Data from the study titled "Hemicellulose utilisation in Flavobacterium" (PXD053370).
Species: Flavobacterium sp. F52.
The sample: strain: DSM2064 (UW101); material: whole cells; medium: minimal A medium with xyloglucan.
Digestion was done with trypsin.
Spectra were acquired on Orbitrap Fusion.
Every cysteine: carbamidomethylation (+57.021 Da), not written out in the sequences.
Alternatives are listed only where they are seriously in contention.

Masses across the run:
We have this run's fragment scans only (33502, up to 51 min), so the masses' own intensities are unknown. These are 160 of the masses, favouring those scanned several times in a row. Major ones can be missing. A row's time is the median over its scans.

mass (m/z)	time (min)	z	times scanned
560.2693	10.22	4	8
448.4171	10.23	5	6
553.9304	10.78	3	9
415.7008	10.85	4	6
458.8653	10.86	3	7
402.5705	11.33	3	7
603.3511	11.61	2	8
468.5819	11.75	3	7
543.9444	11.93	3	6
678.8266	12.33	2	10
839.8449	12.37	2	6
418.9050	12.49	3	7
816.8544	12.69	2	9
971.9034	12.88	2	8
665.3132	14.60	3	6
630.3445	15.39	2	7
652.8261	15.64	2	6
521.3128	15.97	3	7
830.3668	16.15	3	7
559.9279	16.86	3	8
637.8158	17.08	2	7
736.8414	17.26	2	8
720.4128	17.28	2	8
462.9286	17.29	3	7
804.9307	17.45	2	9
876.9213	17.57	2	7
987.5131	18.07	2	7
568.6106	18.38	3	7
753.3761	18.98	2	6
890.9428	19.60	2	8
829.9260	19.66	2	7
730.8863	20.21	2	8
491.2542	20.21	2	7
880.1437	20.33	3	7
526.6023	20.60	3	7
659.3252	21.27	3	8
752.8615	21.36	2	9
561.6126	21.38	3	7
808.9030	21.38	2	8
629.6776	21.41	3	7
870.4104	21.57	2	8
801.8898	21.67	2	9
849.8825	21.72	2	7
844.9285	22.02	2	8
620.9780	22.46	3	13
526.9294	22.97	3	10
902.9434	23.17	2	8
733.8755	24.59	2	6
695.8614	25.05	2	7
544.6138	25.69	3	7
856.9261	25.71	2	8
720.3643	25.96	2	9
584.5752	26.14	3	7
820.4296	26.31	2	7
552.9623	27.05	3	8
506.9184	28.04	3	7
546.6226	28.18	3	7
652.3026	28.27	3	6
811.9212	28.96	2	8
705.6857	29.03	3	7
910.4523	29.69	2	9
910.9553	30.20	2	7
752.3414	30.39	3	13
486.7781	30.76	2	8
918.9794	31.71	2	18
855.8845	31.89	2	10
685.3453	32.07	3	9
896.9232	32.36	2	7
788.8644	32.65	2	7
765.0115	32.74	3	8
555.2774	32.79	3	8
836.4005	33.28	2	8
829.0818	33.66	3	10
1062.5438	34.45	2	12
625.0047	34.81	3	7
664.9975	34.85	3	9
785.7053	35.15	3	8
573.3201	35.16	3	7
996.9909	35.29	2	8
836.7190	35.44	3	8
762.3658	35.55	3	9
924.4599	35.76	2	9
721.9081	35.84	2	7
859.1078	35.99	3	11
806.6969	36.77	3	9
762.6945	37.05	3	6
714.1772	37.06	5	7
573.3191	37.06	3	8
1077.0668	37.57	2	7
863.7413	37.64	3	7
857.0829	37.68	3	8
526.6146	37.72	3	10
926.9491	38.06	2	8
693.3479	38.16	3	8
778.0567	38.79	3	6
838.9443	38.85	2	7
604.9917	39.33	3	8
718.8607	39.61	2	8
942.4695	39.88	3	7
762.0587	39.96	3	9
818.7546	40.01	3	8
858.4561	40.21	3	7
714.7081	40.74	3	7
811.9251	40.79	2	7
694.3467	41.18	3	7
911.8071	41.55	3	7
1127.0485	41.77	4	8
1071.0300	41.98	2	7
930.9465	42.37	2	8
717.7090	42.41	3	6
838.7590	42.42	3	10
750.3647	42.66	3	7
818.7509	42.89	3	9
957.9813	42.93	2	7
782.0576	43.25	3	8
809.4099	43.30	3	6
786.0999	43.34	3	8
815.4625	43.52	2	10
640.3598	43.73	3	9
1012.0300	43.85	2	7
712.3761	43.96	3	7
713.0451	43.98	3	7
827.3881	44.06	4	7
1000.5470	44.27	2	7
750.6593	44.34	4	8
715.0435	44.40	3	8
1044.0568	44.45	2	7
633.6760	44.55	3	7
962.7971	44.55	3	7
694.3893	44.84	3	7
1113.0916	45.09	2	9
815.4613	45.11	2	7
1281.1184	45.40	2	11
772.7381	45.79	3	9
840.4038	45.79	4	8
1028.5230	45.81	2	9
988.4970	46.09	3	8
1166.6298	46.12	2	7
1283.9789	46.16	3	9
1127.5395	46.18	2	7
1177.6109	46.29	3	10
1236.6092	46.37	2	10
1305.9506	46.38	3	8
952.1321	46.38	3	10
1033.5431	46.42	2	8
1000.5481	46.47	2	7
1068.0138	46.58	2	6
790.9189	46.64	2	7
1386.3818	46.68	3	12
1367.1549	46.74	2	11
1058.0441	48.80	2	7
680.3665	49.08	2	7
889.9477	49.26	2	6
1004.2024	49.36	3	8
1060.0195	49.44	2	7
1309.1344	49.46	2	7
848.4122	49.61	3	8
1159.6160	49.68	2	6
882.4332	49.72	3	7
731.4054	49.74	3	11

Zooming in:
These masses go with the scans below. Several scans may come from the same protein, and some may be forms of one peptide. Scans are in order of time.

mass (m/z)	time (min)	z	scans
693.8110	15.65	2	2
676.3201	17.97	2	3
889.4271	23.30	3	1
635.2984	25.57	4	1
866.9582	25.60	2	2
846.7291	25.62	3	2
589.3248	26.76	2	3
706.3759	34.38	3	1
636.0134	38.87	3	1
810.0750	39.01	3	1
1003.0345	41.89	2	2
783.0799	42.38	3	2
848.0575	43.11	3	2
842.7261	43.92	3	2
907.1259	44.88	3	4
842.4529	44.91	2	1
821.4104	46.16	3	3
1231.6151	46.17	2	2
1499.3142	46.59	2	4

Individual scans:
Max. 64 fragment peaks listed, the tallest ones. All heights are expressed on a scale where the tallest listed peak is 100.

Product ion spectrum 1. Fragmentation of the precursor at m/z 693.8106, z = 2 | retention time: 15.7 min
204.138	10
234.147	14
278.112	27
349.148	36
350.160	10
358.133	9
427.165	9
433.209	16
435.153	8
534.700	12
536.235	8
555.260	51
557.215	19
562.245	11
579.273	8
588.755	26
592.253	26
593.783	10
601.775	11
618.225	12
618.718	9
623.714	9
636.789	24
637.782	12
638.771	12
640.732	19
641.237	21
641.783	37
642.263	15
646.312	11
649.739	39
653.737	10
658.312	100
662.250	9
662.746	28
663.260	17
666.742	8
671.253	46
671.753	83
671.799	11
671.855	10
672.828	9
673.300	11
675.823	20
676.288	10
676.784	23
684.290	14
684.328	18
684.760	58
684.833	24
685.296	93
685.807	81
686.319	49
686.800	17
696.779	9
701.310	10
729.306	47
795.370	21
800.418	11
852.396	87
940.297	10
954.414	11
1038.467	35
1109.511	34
Identified fragments:
- y2, 204.14
- b2, 278.11
- b3, 349.15
- int QGGD, 358.13
- y5, 433.21
- y11^2, 555.26
- b5, 592.25
- y12^2, 636.79
- y7, 658.31
- precursor-NH3^2, 685.30
- a6, 701.31
- b6, 729.31
- y8, 795.37
- y9, 852.40
- b8, 954.41
- y10, 1038.47
- y11, 1109.51
Peptide candidates:
* NYAWGHPQGGDGK [99%]
Source protein: Por secretion system C-terminal sorting domain-containing protein (SAMN02927916_2389, A0ABY0LQU3, Flavobacterium anhuiense)

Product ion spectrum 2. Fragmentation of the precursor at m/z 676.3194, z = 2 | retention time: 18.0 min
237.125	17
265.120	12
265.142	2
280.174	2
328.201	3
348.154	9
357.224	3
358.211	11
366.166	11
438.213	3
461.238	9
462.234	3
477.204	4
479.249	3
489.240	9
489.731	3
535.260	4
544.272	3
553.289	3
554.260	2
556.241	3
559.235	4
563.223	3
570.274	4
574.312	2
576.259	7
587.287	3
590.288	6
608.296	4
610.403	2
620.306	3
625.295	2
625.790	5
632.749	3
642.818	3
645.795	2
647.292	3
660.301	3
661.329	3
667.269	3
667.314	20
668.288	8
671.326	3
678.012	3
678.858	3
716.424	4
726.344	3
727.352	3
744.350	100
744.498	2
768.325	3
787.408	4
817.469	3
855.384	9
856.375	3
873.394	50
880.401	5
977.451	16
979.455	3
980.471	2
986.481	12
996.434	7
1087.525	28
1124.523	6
Identified fragments:
- a2, 237.13
- b2, 265.12
- b3-H2O, 348.15
- b3, 366.17
- b4-H2O, 461.24
- b4, 479.25
- y10-H2O^2, 535.26
- y10^2, 544.27
- y5-NH3, 559.24
- y5, 576.26
- b5-H2O, 590.29
- b5, 608.30
- y11^2, 625.79
- y6, 647.29
- precursor-H2O^2, 667.31
- y7-H2O, 726.34
- y7, 744.35
- y8-H2O, 855.38
- y8-NH3, 856.38
- y8, 873.39
- y9, 986.48
- y10, 1087.53
Peptide candidates:
* TYTIEPAQDGEK [99%]

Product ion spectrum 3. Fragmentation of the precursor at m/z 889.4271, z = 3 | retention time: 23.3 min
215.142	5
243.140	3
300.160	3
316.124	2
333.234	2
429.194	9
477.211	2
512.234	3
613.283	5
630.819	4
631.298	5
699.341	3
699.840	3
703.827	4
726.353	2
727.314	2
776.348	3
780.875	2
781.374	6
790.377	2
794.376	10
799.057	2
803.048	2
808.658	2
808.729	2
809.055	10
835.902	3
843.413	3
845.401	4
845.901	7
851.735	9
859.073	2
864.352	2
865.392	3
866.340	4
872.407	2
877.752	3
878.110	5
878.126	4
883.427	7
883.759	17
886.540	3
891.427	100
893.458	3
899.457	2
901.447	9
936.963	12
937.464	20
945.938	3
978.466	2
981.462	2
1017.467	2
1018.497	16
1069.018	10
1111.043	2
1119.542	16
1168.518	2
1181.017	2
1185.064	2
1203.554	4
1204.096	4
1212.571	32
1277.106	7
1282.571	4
Identified fragments:
- a2, 215.14
- b3, 300.16
- b4, 429.19
- b5-H2O, 512.23
- b6-H2O, 613.28
- y11^2, 630.82
- b6, 631.30
- y12^2, 699.34
- y12^2 M+1, 699.84
- b12^2, 703.83
- b7-H2O, 776.35
- y13^2, 780.88
- y14-H2O^2, 835.90
- y22^3, 851.74
- b8, 865.39
- precursor-H2O^3, 883.43
- precursor-NH3^3, 883.76
- y15^2, 901.45
- y16^2, 936.96
- y16^2 M+1, 937.46
- b9, 978.47
- y17^2, 1018.50
- y18^2, 1069.02
- y19-NH3^2, 1111.04
- y19^2, 1119.54
- y21-H2O^2, 1203.55
- y21^2, 1212.57
- y22^2, 1277.11
Peptide candidates:
* IEGETTYAIQYHPEVYHSTDGKK [99%]
Source protein: GMP synthase [glutamine-hydrolyzing] (guaA, A0A1G5E7M4, Flavobacterium anhuiense)

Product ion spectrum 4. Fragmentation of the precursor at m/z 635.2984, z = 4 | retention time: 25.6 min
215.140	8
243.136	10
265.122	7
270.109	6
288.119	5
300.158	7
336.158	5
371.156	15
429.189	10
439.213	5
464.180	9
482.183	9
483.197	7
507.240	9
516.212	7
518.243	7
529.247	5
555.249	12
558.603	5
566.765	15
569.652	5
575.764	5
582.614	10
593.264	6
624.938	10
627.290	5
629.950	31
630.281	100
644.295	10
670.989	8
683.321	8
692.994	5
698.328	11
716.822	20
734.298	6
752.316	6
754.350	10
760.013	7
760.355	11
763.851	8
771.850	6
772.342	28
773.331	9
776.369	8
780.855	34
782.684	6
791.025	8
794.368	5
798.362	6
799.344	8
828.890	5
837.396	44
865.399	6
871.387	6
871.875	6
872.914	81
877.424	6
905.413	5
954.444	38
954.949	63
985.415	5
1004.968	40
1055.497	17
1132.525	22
Against scan 3, this peptide measures about 128.09 Da lighter. Shared peaks include scan 3's b3 and b8. Moved by the same mass, divided by the ion's charge: scan 3's y11^2 to 566.77 (y10^2 here), y13^2 to 716.82 (y12^2 here), y15^2 to 837.40 (y14^2 here), y16^2 to 872.91 (y15^2 here), y17^2 to 954.44 (y16^2 here).
Identified fragments:
- a2, 215.14
- b2, 243.14
- int GET-H2O, 270.11
- int GET, 288.12
- b3, 300.16
- int TYA, 336.16
- int QYH, 429.19
- y5, 507.24
- y9^2, 518.24
- y14^3, 558.60
- y10^2, 566.77
- y6, 644.30
- y12^2, 716.82
- y13-H2O^2, 771.85
- y13-NH3^2, 772.34
- y13^2, 780.86
- b7, 794.37
- y14-NH3^2, 828.89
- y14^2, 837.40
- b8, 865.40
- y15^2, 872.91
- y16^2, 954.44
- y16^2 M+1, 954.95
- y17^2, 1004.97
- y18^2, 1055.50
- y10, 1132.53
Peptide candidates:
* IEGETTYAIQYHPEVYHSTDGK [99%]
Source protein: GMP synthase [glutamine-hydrolyzing] (guaA, A0A1G5E7M4, Flavobacterium anhuiense)

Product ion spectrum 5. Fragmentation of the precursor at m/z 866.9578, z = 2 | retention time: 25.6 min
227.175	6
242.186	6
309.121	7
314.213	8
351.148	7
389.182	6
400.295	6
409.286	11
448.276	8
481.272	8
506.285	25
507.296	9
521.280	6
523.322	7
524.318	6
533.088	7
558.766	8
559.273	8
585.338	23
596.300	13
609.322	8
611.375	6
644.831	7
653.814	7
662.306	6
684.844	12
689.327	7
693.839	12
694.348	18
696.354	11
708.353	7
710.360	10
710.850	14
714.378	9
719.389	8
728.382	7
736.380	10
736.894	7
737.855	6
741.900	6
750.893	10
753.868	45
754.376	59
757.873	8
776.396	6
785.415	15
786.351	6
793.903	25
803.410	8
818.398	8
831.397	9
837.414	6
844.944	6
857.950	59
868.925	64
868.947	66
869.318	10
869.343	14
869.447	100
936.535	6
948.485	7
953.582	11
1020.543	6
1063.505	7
Identified fragments:
- b2, 227.18
- b3, 314.21
- b4-H2O, 409.29
- y4, 448.28
- b5-H2O, 524.32
- y5, 585.34
- y10^2, 596.30
- y11^2, 653.81
- b12-H2O^2, 684.84
- b12^2, 693.84
- y6-H2O, 696.35
- y12^2, 710.36
- y6, 714.38
- y13^2, 753.87
- y13^2 M+1, 754.38
- y7, 785.42
- b14^2, 793.90
- precursor-H2O^2, 857.95
- b8, 948.49
- y9, 1063.51
Peptide candidates:
* ILSIDKDYAEHTLSK [99%]

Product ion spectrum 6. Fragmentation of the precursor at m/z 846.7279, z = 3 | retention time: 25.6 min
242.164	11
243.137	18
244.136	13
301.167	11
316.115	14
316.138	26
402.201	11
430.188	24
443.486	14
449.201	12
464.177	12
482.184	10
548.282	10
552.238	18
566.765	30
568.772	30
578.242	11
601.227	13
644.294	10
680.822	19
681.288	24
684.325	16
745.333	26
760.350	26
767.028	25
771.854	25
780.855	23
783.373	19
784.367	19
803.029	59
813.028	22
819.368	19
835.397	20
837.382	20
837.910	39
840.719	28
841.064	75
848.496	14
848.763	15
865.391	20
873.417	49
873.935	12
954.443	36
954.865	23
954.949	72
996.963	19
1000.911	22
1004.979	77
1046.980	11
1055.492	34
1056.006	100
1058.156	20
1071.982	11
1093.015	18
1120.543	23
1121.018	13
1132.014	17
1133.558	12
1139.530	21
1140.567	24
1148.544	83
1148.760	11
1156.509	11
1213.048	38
The same neutral mass as scan 4, at another charge and at about the same time. The peaks in common include scan 4's b2, b8, y6, y10^2, y13^2, y16^2, y17^2 and y18^2.
Identified fragments:
- b2, 243.14
- int EGE, 316.12
- y4-H2O, 402.20
- y10^2, 566.77
- y6, 644.29
- y13-H2O^2, 771.85
- y13^2, 780.86
- precursor-H2O^3, 840.72
- precursor-NH3^3, 841.06
- b8, 865.39
- y16^2, 954.44
- y16^2 M+1, 954.95
- y17^2, 1004.98
- y18-NH3^2, 1046.98
- y18^2, 1055.49
- y20-H2O^2, 1139.53
- y20^2, 1148.54
- y21^2, 1213.05
Peptide candidates:
* IEGETTYAIQYHPEVYHSTDGK [90%]
Source protein: GMP synthase [glutamine-hydrolyzing] (guaA, A0A1G5E7M4, Flavobacterium anhuiense)

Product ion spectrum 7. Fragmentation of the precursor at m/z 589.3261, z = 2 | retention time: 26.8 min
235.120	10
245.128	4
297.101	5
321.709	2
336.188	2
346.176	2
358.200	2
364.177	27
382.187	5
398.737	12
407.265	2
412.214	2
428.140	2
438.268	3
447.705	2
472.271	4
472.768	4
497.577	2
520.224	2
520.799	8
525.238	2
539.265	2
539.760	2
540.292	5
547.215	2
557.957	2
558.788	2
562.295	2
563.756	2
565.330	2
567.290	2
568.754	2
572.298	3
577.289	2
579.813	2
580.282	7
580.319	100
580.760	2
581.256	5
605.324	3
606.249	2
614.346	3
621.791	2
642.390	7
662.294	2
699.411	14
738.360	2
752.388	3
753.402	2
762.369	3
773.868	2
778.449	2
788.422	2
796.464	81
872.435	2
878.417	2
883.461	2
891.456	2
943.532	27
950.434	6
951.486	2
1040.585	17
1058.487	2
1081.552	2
Identified fragments:
- b2, 235.12
- int PF, 245.13
- b3-H2O, 364.18
- b3, 382.19
- y8^2, 398.74
- y9^2, 472.27
- y10^2, 520.80
- precursor-H2O^2, 580.32
- y6, 642.39
- y7, 699.41
- y8-H2O, 778.45
- y8, 796.46
- b9-H2O, 872.44
- y9, 943.53
- y10, 1040.59
Peptide candidates:
* HPFPGPGLSIR [99%]
Source protein: GMP synthase [glutamine-hydrolyzing] (guaA, A0A1G5E7M4, Flavobacterium anhuiense)

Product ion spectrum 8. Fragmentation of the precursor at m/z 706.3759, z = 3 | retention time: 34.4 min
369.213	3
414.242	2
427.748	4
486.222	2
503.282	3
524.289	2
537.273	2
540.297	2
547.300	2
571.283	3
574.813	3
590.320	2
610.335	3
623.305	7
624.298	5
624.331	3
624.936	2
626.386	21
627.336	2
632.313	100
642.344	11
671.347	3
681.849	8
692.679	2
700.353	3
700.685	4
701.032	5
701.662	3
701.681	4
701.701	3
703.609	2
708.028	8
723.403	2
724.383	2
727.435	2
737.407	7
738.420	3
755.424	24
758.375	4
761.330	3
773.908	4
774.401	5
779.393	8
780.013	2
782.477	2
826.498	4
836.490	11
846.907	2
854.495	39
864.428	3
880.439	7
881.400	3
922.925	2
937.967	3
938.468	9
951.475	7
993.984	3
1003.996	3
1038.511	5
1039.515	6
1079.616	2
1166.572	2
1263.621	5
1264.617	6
Identified fragments:
- b7-H2O^2, 369.21
- b8^2, 427.75
- int ELQD, 486.22
- y4, 503.28
- b11-H2O^2, 574.81
- b12-H2O^2, 610.34
- y11-H2O^2, 623.31
- b6-H2O, 624.33
- b6, 642.34
- y12^2, 681.85
- a7, 727.44
- b7-H2O, 737.41
- b7, 755.42
- y6, 779.39
- a8, 826.50
- b8-H2O, 836.49
- b8, 854.50
- y7, 880.44
- y8, 951.48
- y9, 1038.51
- y9 M+1, 1039.52
- b10, 1079.62
- y10, 1166.57
- y11, 1263.62
- y11 M+1, 1264.62
Peptide candidates:
* EVKDGIIVPQSATFELQDK [98%]

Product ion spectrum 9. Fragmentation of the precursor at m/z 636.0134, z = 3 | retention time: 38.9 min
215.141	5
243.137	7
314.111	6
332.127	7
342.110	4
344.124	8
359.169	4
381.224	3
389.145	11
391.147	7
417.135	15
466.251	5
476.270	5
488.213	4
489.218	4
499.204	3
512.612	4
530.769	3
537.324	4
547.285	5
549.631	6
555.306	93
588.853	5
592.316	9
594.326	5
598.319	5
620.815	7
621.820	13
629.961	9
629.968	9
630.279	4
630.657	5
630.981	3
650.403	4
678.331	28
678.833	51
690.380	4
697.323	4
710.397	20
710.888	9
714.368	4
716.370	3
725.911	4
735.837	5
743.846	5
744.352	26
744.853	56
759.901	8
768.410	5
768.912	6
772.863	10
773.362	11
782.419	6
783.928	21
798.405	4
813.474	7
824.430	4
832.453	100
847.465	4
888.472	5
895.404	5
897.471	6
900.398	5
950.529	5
Identified fragments:
- a2, 215.14
- b2, 243.14
- int PFN, 359.17
- y3, 381.22
- int EPFN, 488.21
- y4, 537.32
- b9^2, 547.29
- y13^3, 555.31
- y9^2, 588.85
- y14^3, 598.32
- y5, 650.40
- y11^2, 710.40
- y12^2, 783.93
- y6, 813.47
- y13^2, 832.45
- y14-NH3^2, 888.47
- y7, 950.53
Peptide candidates:
* IEPFNELIHYIRPHK [99%]
Source protein: Histidine ammonia-lyase (hutH, A0AAC9CWC5, Flavobacterium anhuiense)

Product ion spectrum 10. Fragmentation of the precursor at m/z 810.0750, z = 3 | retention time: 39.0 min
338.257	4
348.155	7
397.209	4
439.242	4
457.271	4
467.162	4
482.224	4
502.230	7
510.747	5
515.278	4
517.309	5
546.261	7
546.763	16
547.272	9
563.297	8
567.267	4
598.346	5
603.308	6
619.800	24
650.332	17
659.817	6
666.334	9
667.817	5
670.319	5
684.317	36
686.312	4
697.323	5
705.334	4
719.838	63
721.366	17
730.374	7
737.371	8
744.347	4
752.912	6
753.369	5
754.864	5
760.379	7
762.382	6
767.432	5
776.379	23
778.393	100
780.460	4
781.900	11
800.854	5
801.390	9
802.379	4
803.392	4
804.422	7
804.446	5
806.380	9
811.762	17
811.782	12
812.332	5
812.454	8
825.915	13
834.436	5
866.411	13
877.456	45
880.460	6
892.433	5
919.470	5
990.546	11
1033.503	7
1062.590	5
Identified fragments:
- int AFE, 348.16
- int VAEP, 397.21
- b9-NH3^2, 502.23
- b9^2, 510.75
- b10^2, 546.26
- y5, 563.30
- b4, 567.27
- b11^2, 619.80
- y6, 650.33
- b5, 666.33
- b12^2, 684.32
- b13^2, 719.84
- y7, 721.37
- b6, 737.37
- y8-H2O, 760.38
- b14^2, 776.38
- y8, 778.39
- y16^2, 781.90
- b15^2, 825.92
- b7, 866.41
- y9, 877.46
- y10, 990.55
Peptide candidates:
* KHDWVAEPGAFEAIVGASSTDIK [99%]

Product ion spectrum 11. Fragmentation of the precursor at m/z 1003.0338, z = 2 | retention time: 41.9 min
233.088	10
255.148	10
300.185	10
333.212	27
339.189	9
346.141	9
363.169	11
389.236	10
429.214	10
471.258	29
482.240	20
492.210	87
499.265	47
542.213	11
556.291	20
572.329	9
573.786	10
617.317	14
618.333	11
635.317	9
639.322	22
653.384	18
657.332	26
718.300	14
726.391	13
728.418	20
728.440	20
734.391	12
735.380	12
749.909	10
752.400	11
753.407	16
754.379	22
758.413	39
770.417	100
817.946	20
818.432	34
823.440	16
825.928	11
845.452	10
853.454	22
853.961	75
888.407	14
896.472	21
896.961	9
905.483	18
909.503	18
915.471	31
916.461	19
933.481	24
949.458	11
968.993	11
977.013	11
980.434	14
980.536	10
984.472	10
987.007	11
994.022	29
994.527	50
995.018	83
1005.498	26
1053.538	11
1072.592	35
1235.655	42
Identified fragments:
- y3, 333.21
- b4-NH3, 482.24
- b4, 499.27
- b5, 556.29
- y11^2, 618.33
- b6-H2O, 639.32
- b6, 657.33
- b7-H2O, 752.40
- b7-NH3, 753.41
- b7, 770.42
- y15^2, 817.95
- y16^2, 853.45
- a8, 905.48
- b8-H2O, 915.47
- b8-NH3, 916.46
- b8, 933.48
- precursor-H2O^2, 994.02
- precursor-NH3^2, 994.53
- y10, 1072.59
- y11, 1235.66
Peptide candidates:
* WLAQGTIYPDVIESVSVK [90%]
Source protein: GMP synthase [glutamine-hydrolyzing] (guaA, A0A1G5E7M4, Flavobacterium anhuiense)
Likely co-fragmented peptide: NTFEPEAVGTLISDTVVSK [z=2] - b3 363.17, b4 492.21, b6 718.30, b8 888.41

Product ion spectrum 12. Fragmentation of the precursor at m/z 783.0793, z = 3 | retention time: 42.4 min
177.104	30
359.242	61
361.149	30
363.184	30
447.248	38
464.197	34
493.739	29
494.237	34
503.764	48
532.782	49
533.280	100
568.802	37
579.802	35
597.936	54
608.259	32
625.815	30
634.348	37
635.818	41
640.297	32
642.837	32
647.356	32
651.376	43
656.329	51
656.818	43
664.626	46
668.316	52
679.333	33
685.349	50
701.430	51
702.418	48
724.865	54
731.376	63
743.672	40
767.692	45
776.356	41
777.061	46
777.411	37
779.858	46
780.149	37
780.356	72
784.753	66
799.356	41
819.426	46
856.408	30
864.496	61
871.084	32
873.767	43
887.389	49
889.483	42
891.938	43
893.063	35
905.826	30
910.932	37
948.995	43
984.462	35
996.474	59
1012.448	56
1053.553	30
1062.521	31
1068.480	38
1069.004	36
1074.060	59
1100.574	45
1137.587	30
Identified fragments:
- y3, 359.24
- b9^2, 532.78
- y10^2, 568.80
- b11-H2O^2, 625.82
- y6, 701.43
- precursor-NH3^3, 777.41
- b7-NH3, 819.43
- y7, 864.50
Peptide candidates:
* MQHNVLILDFGSQYTQLIAR [90%]
Source protein: GMP synthase [glutamine-hydrolyzing] (guaA, A0A1G5E7M4, Flavobacterium anhuiense)

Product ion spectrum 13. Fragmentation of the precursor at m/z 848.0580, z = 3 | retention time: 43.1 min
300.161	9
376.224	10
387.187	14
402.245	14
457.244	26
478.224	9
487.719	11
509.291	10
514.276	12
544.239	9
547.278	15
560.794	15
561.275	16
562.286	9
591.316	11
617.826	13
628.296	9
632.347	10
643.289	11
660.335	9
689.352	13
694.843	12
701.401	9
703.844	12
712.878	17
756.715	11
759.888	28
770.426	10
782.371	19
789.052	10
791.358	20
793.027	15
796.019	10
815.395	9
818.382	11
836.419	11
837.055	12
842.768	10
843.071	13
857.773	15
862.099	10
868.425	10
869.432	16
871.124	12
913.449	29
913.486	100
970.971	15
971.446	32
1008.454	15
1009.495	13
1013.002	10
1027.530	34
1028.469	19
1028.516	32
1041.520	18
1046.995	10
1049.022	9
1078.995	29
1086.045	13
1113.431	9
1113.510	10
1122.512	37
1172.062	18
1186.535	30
Identified fragments:
- b4, 387.19
- y20^3, 791.36
- y14^2, 868.43
- y7, 913.45
- y20^2, 1186.54
Peptide candidates:
* AVESTDGM[Oxidation]TADWVHLPYDFLMK [60%]
Source protein: GMP synthase [glutamine-hydrolyzing] (guaA, A0A1G5E7M4, Flavobacterium anhuiense), if the peptide is right
Likely co-fragmented peptide: YVINTSTNNIIGNINPDWIGGIR [z=3] - b3 376.22, y4 402.25, b5 591.32, y8 913.49, y9 1027.53

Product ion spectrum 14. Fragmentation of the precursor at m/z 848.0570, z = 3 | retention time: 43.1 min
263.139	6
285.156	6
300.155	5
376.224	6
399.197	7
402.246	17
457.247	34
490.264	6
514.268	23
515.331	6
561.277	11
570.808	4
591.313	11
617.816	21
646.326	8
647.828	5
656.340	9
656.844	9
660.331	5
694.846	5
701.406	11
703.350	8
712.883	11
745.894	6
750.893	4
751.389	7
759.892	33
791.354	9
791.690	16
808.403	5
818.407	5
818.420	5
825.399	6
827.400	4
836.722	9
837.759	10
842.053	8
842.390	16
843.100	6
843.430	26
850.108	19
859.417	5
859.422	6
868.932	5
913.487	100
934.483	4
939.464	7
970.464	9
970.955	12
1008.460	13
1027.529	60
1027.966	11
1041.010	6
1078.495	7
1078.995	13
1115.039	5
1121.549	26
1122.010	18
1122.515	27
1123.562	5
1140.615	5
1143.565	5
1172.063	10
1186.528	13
Identified fragments:
- b3, 300.16
- y20^3, 791.35
- y20^3 M+1, 791.69
- precursor-H2O^3, 842.05
- precursor-NH3^3, 842.39
- y14-H2O^2, 859.42
- y16^2, 970.46
- y17^2, 1027.97
- y18^2, 1078.50
- y18^2 M+1, 1079.00
- y19^2, 1122.01
- y19^2 M+1, 1122.52
- y20^2, 1186.53
Peptide candidates:
* AVESTDGM[Oxidation]TADWVHLPYDFLMK [35%]
* AVESTDGMTADWVHLPYDFLM[Oxidation]K [25%]
These differ only in where the modification sits.
Source protein: GMP synthase [glutamine-hydrolyzing] (guaA, A0A1G5E7M4, Flavobacterium anhuiense), if the peptide is right
Likely co-fragmented peptide: YVINTSTNNIIGNINPDWIGGIR [z=3] - b2 263.14, b3 376.22, y4 402.25, b4 490.26, y5 515.33, b5 591.31, y6 701.41, y8 913.49, y9 1027.53, y10 1140.62

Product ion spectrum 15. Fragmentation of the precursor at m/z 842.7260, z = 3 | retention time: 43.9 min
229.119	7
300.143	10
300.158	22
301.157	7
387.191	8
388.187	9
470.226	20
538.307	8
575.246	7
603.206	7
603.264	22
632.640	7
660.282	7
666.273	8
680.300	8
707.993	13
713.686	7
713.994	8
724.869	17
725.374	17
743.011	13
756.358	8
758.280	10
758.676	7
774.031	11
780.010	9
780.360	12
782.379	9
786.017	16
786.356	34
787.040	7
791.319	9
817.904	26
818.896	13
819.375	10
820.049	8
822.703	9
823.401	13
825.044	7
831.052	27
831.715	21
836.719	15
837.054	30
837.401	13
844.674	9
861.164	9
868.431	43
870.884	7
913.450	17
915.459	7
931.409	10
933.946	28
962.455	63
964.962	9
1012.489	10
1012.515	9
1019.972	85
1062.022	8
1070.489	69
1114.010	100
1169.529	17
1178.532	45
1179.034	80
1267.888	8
Identified fragments:
- int VE, 229.12
- b3, 300.16
- b4, 387.19
- b5-H2O, 470.23
- y4, 538.31
- b6, 603.26
- b7, 660.28
- y11^2, 724.87
- y11^2 M+1, 725.37
- y19^3, 743.01
- y12^2, 782.38
- b8, 791.32
- y13^2, 817.90
- precursor-H2O^3, 836.72
- precursor-NH3^3, 837.05
- y14^2, 868.43
- y7, 913.45
- y15^2, 933.95
- y16^2, 962.46
- y17^2, 1019.97
- y18^2, 1070.49
- y19^2, 1114.01
- y20-H2O^2, 1169.53
- y20^2, 1178.53
- y20^2 M+1, 1179.03
Peptide candidates:
* AVESTDGMTADWVHLPYDFLMK [99%]
Source protein: GMP synthase [glutamine-hydrolyzing] (guaA, A0A1G5E7M4, Flavobacterium anhuiense)

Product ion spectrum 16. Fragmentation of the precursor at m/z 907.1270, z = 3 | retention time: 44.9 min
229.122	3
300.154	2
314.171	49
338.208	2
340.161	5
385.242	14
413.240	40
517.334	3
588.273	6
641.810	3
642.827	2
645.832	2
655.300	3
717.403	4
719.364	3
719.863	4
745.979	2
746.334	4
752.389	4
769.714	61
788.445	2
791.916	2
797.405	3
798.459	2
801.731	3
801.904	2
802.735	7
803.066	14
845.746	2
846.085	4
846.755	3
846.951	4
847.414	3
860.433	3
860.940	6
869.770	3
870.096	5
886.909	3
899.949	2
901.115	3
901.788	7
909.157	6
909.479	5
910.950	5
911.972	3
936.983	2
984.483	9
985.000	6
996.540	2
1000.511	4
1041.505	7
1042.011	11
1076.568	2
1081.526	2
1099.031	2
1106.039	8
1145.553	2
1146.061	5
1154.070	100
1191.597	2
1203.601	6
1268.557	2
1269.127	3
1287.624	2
Identified fragments:
- int AEV, 300.15
- b3, 314.17
- int PQN, 340.16
- a4, 385.24
- b4, 413.24
- y4, 517.33
- int PQNFT, 588.27
- y11^2, 645.83
- y6, 717.40
- y12^2, 719.36
- y12^2 M+1, 719.86
- b7, 752.39
- y7-H2O, 798.46
- y21^3, 802.74
- y21^3 M+1, 803.07
- y22^3, 845.75
- y22^3 M+1, 846.09
- y15^2, 860.43
- precursor-H2O^3, 901.12
- y16^2, 910.95
- y17^2, 984.48
- b9, 1000.51
- y18^2, 1041.51
- y18^2 M+1, 1042.01
- y9, 1076.57
- y20-NH3^2, 1145.55
- y20-NH3^2 M+1, 1146.06
- y20^2, 1154.07
- y10, 1191.60
- y21^2, 1203.60
Peptide candidates:
* IAEVPQNFTPNAFVDEMVAELKEK [99%]
Source protein: GMP synthase [glutamine-hydrolyzing] (guaA, A0A1G5E7M4, Flavobacterium anhuiense)

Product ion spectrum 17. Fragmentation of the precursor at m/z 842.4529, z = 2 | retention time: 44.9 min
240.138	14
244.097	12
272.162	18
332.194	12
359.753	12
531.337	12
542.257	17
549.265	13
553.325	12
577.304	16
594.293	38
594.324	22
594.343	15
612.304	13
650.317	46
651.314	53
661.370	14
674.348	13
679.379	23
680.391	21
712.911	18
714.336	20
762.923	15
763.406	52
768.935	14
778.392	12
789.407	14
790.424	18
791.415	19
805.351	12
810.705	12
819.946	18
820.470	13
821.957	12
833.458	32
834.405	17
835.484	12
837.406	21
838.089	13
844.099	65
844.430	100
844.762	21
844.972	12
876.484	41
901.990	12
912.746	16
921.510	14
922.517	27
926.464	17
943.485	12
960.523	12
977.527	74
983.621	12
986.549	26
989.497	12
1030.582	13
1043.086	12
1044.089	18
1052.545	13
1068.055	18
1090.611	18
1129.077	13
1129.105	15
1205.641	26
Identified fragments:
- b3, 332.19
- b5, 594.29
- y10-H2O^2, 594.32
- y5, 650.32
- y6, 763.41
- b7-H2O, 790.42
- precursor-H2O^2, 833.46
- y7, 876.48
- b8, 921.51
- y8, 977.53
- y9, 1090.61
- y10, 1205.64
Peptide candidates:
* AFLFDITILPDQYK [99%]

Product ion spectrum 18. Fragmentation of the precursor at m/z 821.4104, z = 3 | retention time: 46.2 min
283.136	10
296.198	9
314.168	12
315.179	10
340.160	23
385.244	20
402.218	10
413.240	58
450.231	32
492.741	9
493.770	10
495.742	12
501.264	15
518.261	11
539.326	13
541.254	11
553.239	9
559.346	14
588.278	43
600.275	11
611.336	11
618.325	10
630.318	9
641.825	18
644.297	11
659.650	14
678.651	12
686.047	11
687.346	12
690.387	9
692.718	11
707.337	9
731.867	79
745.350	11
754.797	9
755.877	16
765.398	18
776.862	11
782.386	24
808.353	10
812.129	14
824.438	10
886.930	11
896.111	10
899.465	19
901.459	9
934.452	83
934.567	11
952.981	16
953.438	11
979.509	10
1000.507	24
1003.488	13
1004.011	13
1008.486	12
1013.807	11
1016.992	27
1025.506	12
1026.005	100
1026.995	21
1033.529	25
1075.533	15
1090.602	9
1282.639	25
Relative to scan 16, the neutral mass is about 257.15 Da lighter. Shared peaks include scan 16's b3, b4 and b9. Shifted by that mass, divided by the ion's charge: scan 16's y10 to 934.45 (y8 here), y15^2 to 731.87 (y13^2 here), y16^2 to 782.39 (y14^2 here), y20^2 to 1025.51 (y18^2 here).
Identified fragments:
- b3, 314.17
- int PQN, 340.16
- a4, 385.24
- b4, 413.24
- y5, 559.35
- int PQNFT, 588.28
- y6, 690.39
- y13^2, 731.87
- y14^2, 782.39
- b8, 899.47
- y8, 934.45
- b9, 1000.51
- y18-NH3^2, 1016.99
- y18^2, 1025.51
- y9, 1033.53
- b12, 1282.64
Peptide candidates:
* IAEVPQNFTPNAFVDEMVAELK [90%]
Source protein: GMP synthase [glutamine-hydrolyzing] (guaA, A0A1G5E7M4, Flavobacterium anhuiense)

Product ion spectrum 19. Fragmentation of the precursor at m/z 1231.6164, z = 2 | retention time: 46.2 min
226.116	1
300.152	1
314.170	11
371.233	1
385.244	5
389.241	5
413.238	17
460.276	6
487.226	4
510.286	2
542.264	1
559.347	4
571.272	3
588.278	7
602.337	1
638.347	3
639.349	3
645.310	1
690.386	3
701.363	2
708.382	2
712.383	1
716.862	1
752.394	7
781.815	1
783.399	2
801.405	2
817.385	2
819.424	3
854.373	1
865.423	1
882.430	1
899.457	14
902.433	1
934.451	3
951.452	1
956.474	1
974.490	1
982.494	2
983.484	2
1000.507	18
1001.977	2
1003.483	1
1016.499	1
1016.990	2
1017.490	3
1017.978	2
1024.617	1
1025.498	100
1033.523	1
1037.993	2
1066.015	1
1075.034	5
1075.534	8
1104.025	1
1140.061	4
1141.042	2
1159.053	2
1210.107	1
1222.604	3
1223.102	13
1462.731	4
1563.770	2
The same neutral mass as scan 18, in a different charge state and at about the same time. Shared peaks include scan 18's b4, b8, b9, y5, y6, y8, y9 and y18^2.
Identified fragments:
- int PQ, 226.12
- int AEV, 300.15
- b3, 314.17
- y3-H2O, 371.23
- a4, 385.24
- y3, 389.24
- b4, 413.24
- y4, 460.28
- int PQNF, 487.23
- b5, 510.29
- y5, 559.35
- int PQNFT, 588.28
- b6, 638.35
- y6, 690.39
- b7, 752.39
- y7-H2O, 801.41
- y7, 819.42
- b8-NH3, 882.43
- b8, 899.46
- y8, 934.45
- b9-H2O, 982.49
- b9-NH3, 983.48
- b9, 1000.51
- y9-NH3, 1016.50
- y18-NH3^2, 1016.99
- y18-NH3^2 M+1, 1017.49
- y18^2, 1025.50
- y9, 1033.52
- y19-H2O^2, 1066.02
- y19^2, 1075.03
- y19^2 M+1, 1075.53
- precursor-H2O^2, 1222.60
- precursor-NH3^2, 1223.10
- y13, 1462.73
- y14, 1563.77
Peptide candidates:
* IAEVPQNFTPNAFVDEMVAELK [99%]
Source protein: GMP synthase [glutamine-hydrolyzing] (guaA, A0A1G5E7M4, Flavobacterium anhuiense)

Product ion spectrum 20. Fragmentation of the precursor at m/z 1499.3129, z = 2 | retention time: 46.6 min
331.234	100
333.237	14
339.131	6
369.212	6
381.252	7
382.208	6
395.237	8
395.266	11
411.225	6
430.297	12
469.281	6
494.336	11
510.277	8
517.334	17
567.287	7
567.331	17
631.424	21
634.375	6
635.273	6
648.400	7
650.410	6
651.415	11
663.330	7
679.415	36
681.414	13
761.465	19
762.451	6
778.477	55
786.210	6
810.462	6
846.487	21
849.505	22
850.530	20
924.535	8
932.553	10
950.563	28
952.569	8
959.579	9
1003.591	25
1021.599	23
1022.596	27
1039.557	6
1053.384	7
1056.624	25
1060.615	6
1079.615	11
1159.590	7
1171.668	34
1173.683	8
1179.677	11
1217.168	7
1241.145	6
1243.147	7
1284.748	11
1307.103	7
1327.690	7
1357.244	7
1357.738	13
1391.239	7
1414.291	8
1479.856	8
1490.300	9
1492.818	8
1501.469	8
Identified fragments:
- y3, 331.23
- b4, 382.21
- int IPIA, 395.27
- y4, 430.30
- int PIAIV, 494.34
- y5, 517.33
- a7, 651.42
- b7, 679.42
- b8-NH3, 761.47
- b8, 778.48
- y8, 846.49
- b9, 849.51
- b10-H2O, 932.55
- b10, 950.56
- y9, 959.58
- b11-H2O, 1003.59
- b11, 1021.60
- b11 M+1, 1022.60
- y10, 1056.62
- b12-H2O, 1060.62
- y11, 1171.67
- b13, 1179.68
- y25-H2O^2, 1243.15
- y12, 1284.75
- y27^2, 1357.24
- y27^2 M+1, 1357.74
- precursor-H2O^2, 1490.30
Peptide candidates:
* GNIPIAIVATAGTTDFGNIDPLSEISVLAK [99%]

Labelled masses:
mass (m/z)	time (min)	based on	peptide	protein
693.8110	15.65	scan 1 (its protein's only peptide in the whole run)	NYAWGHPQGGDGK	Por secretion system C-terminal sorting domain-containing protein (A0ABY0LQU3) (rests on one peptide)
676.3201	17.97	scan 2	TYTIEPAQDGEK	-
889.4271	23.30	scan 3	IEGETTYAIQYHPEVYHSTDGKK	guaA
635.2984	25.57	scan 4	IEGETTYAIQYHPEVYHSTDGK	guaA
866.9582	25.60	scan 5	ILSIDKDYAEHTLSK	-
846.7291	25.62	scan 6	IEGETTYAIQYHPEVYHSTDGK	guaA
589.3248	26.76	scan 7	HPFPGPGLSIR	guaA
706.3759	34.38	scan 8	EVKDGIIVPQSATFELQDK	-
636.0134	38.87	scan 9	IEPFNELIHYIRPHK	hutH
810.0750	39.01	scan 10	KHDWVAEPGAFEAIVGASSTDIK	-
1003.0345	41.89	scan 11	WLAQGTIYPDVIESVSVK	guaA
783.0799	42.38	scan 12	MQHNVLILDFGSQYTQLIAR	guaA
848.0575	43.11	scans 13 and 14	AVESTDGM[Oxidation]TADWVHLPYDFLMK (uncertain)	guaA, if the peptide is right
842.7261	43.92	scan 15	AVESTDGMTADWVHLPYDFLMK	guaA
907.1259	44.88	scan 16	IAEVPQNFTPNAFVDEMVAELKEK	guaA
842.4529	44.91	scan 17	AFLFDITILPDQYK	-
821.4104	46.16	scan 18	IAEVPQNFTPNAFVDEMVAELK	guaA
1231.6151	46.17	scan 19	IAEVPQNFTPNAFVDEMVAELK	guaA
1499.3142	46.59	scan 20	GNIPIAIVATAGTTDFGNIDPLSEISVLAK	-

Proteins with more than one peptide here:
- Scans 3, 4, 6, 7, 11, 12, 15, 16, 18 and 19: 8 peptides of GMP synthase [glutamine-hydrolyzing] (guaA, A0A1G5E7M4, Flavobacterium anhuiense). These scans cover residues 1-20, 156-178, 187-210, 316-333, 385-395 and 458-479 of its 509 residues. Scans 13 and 14 may belong here too.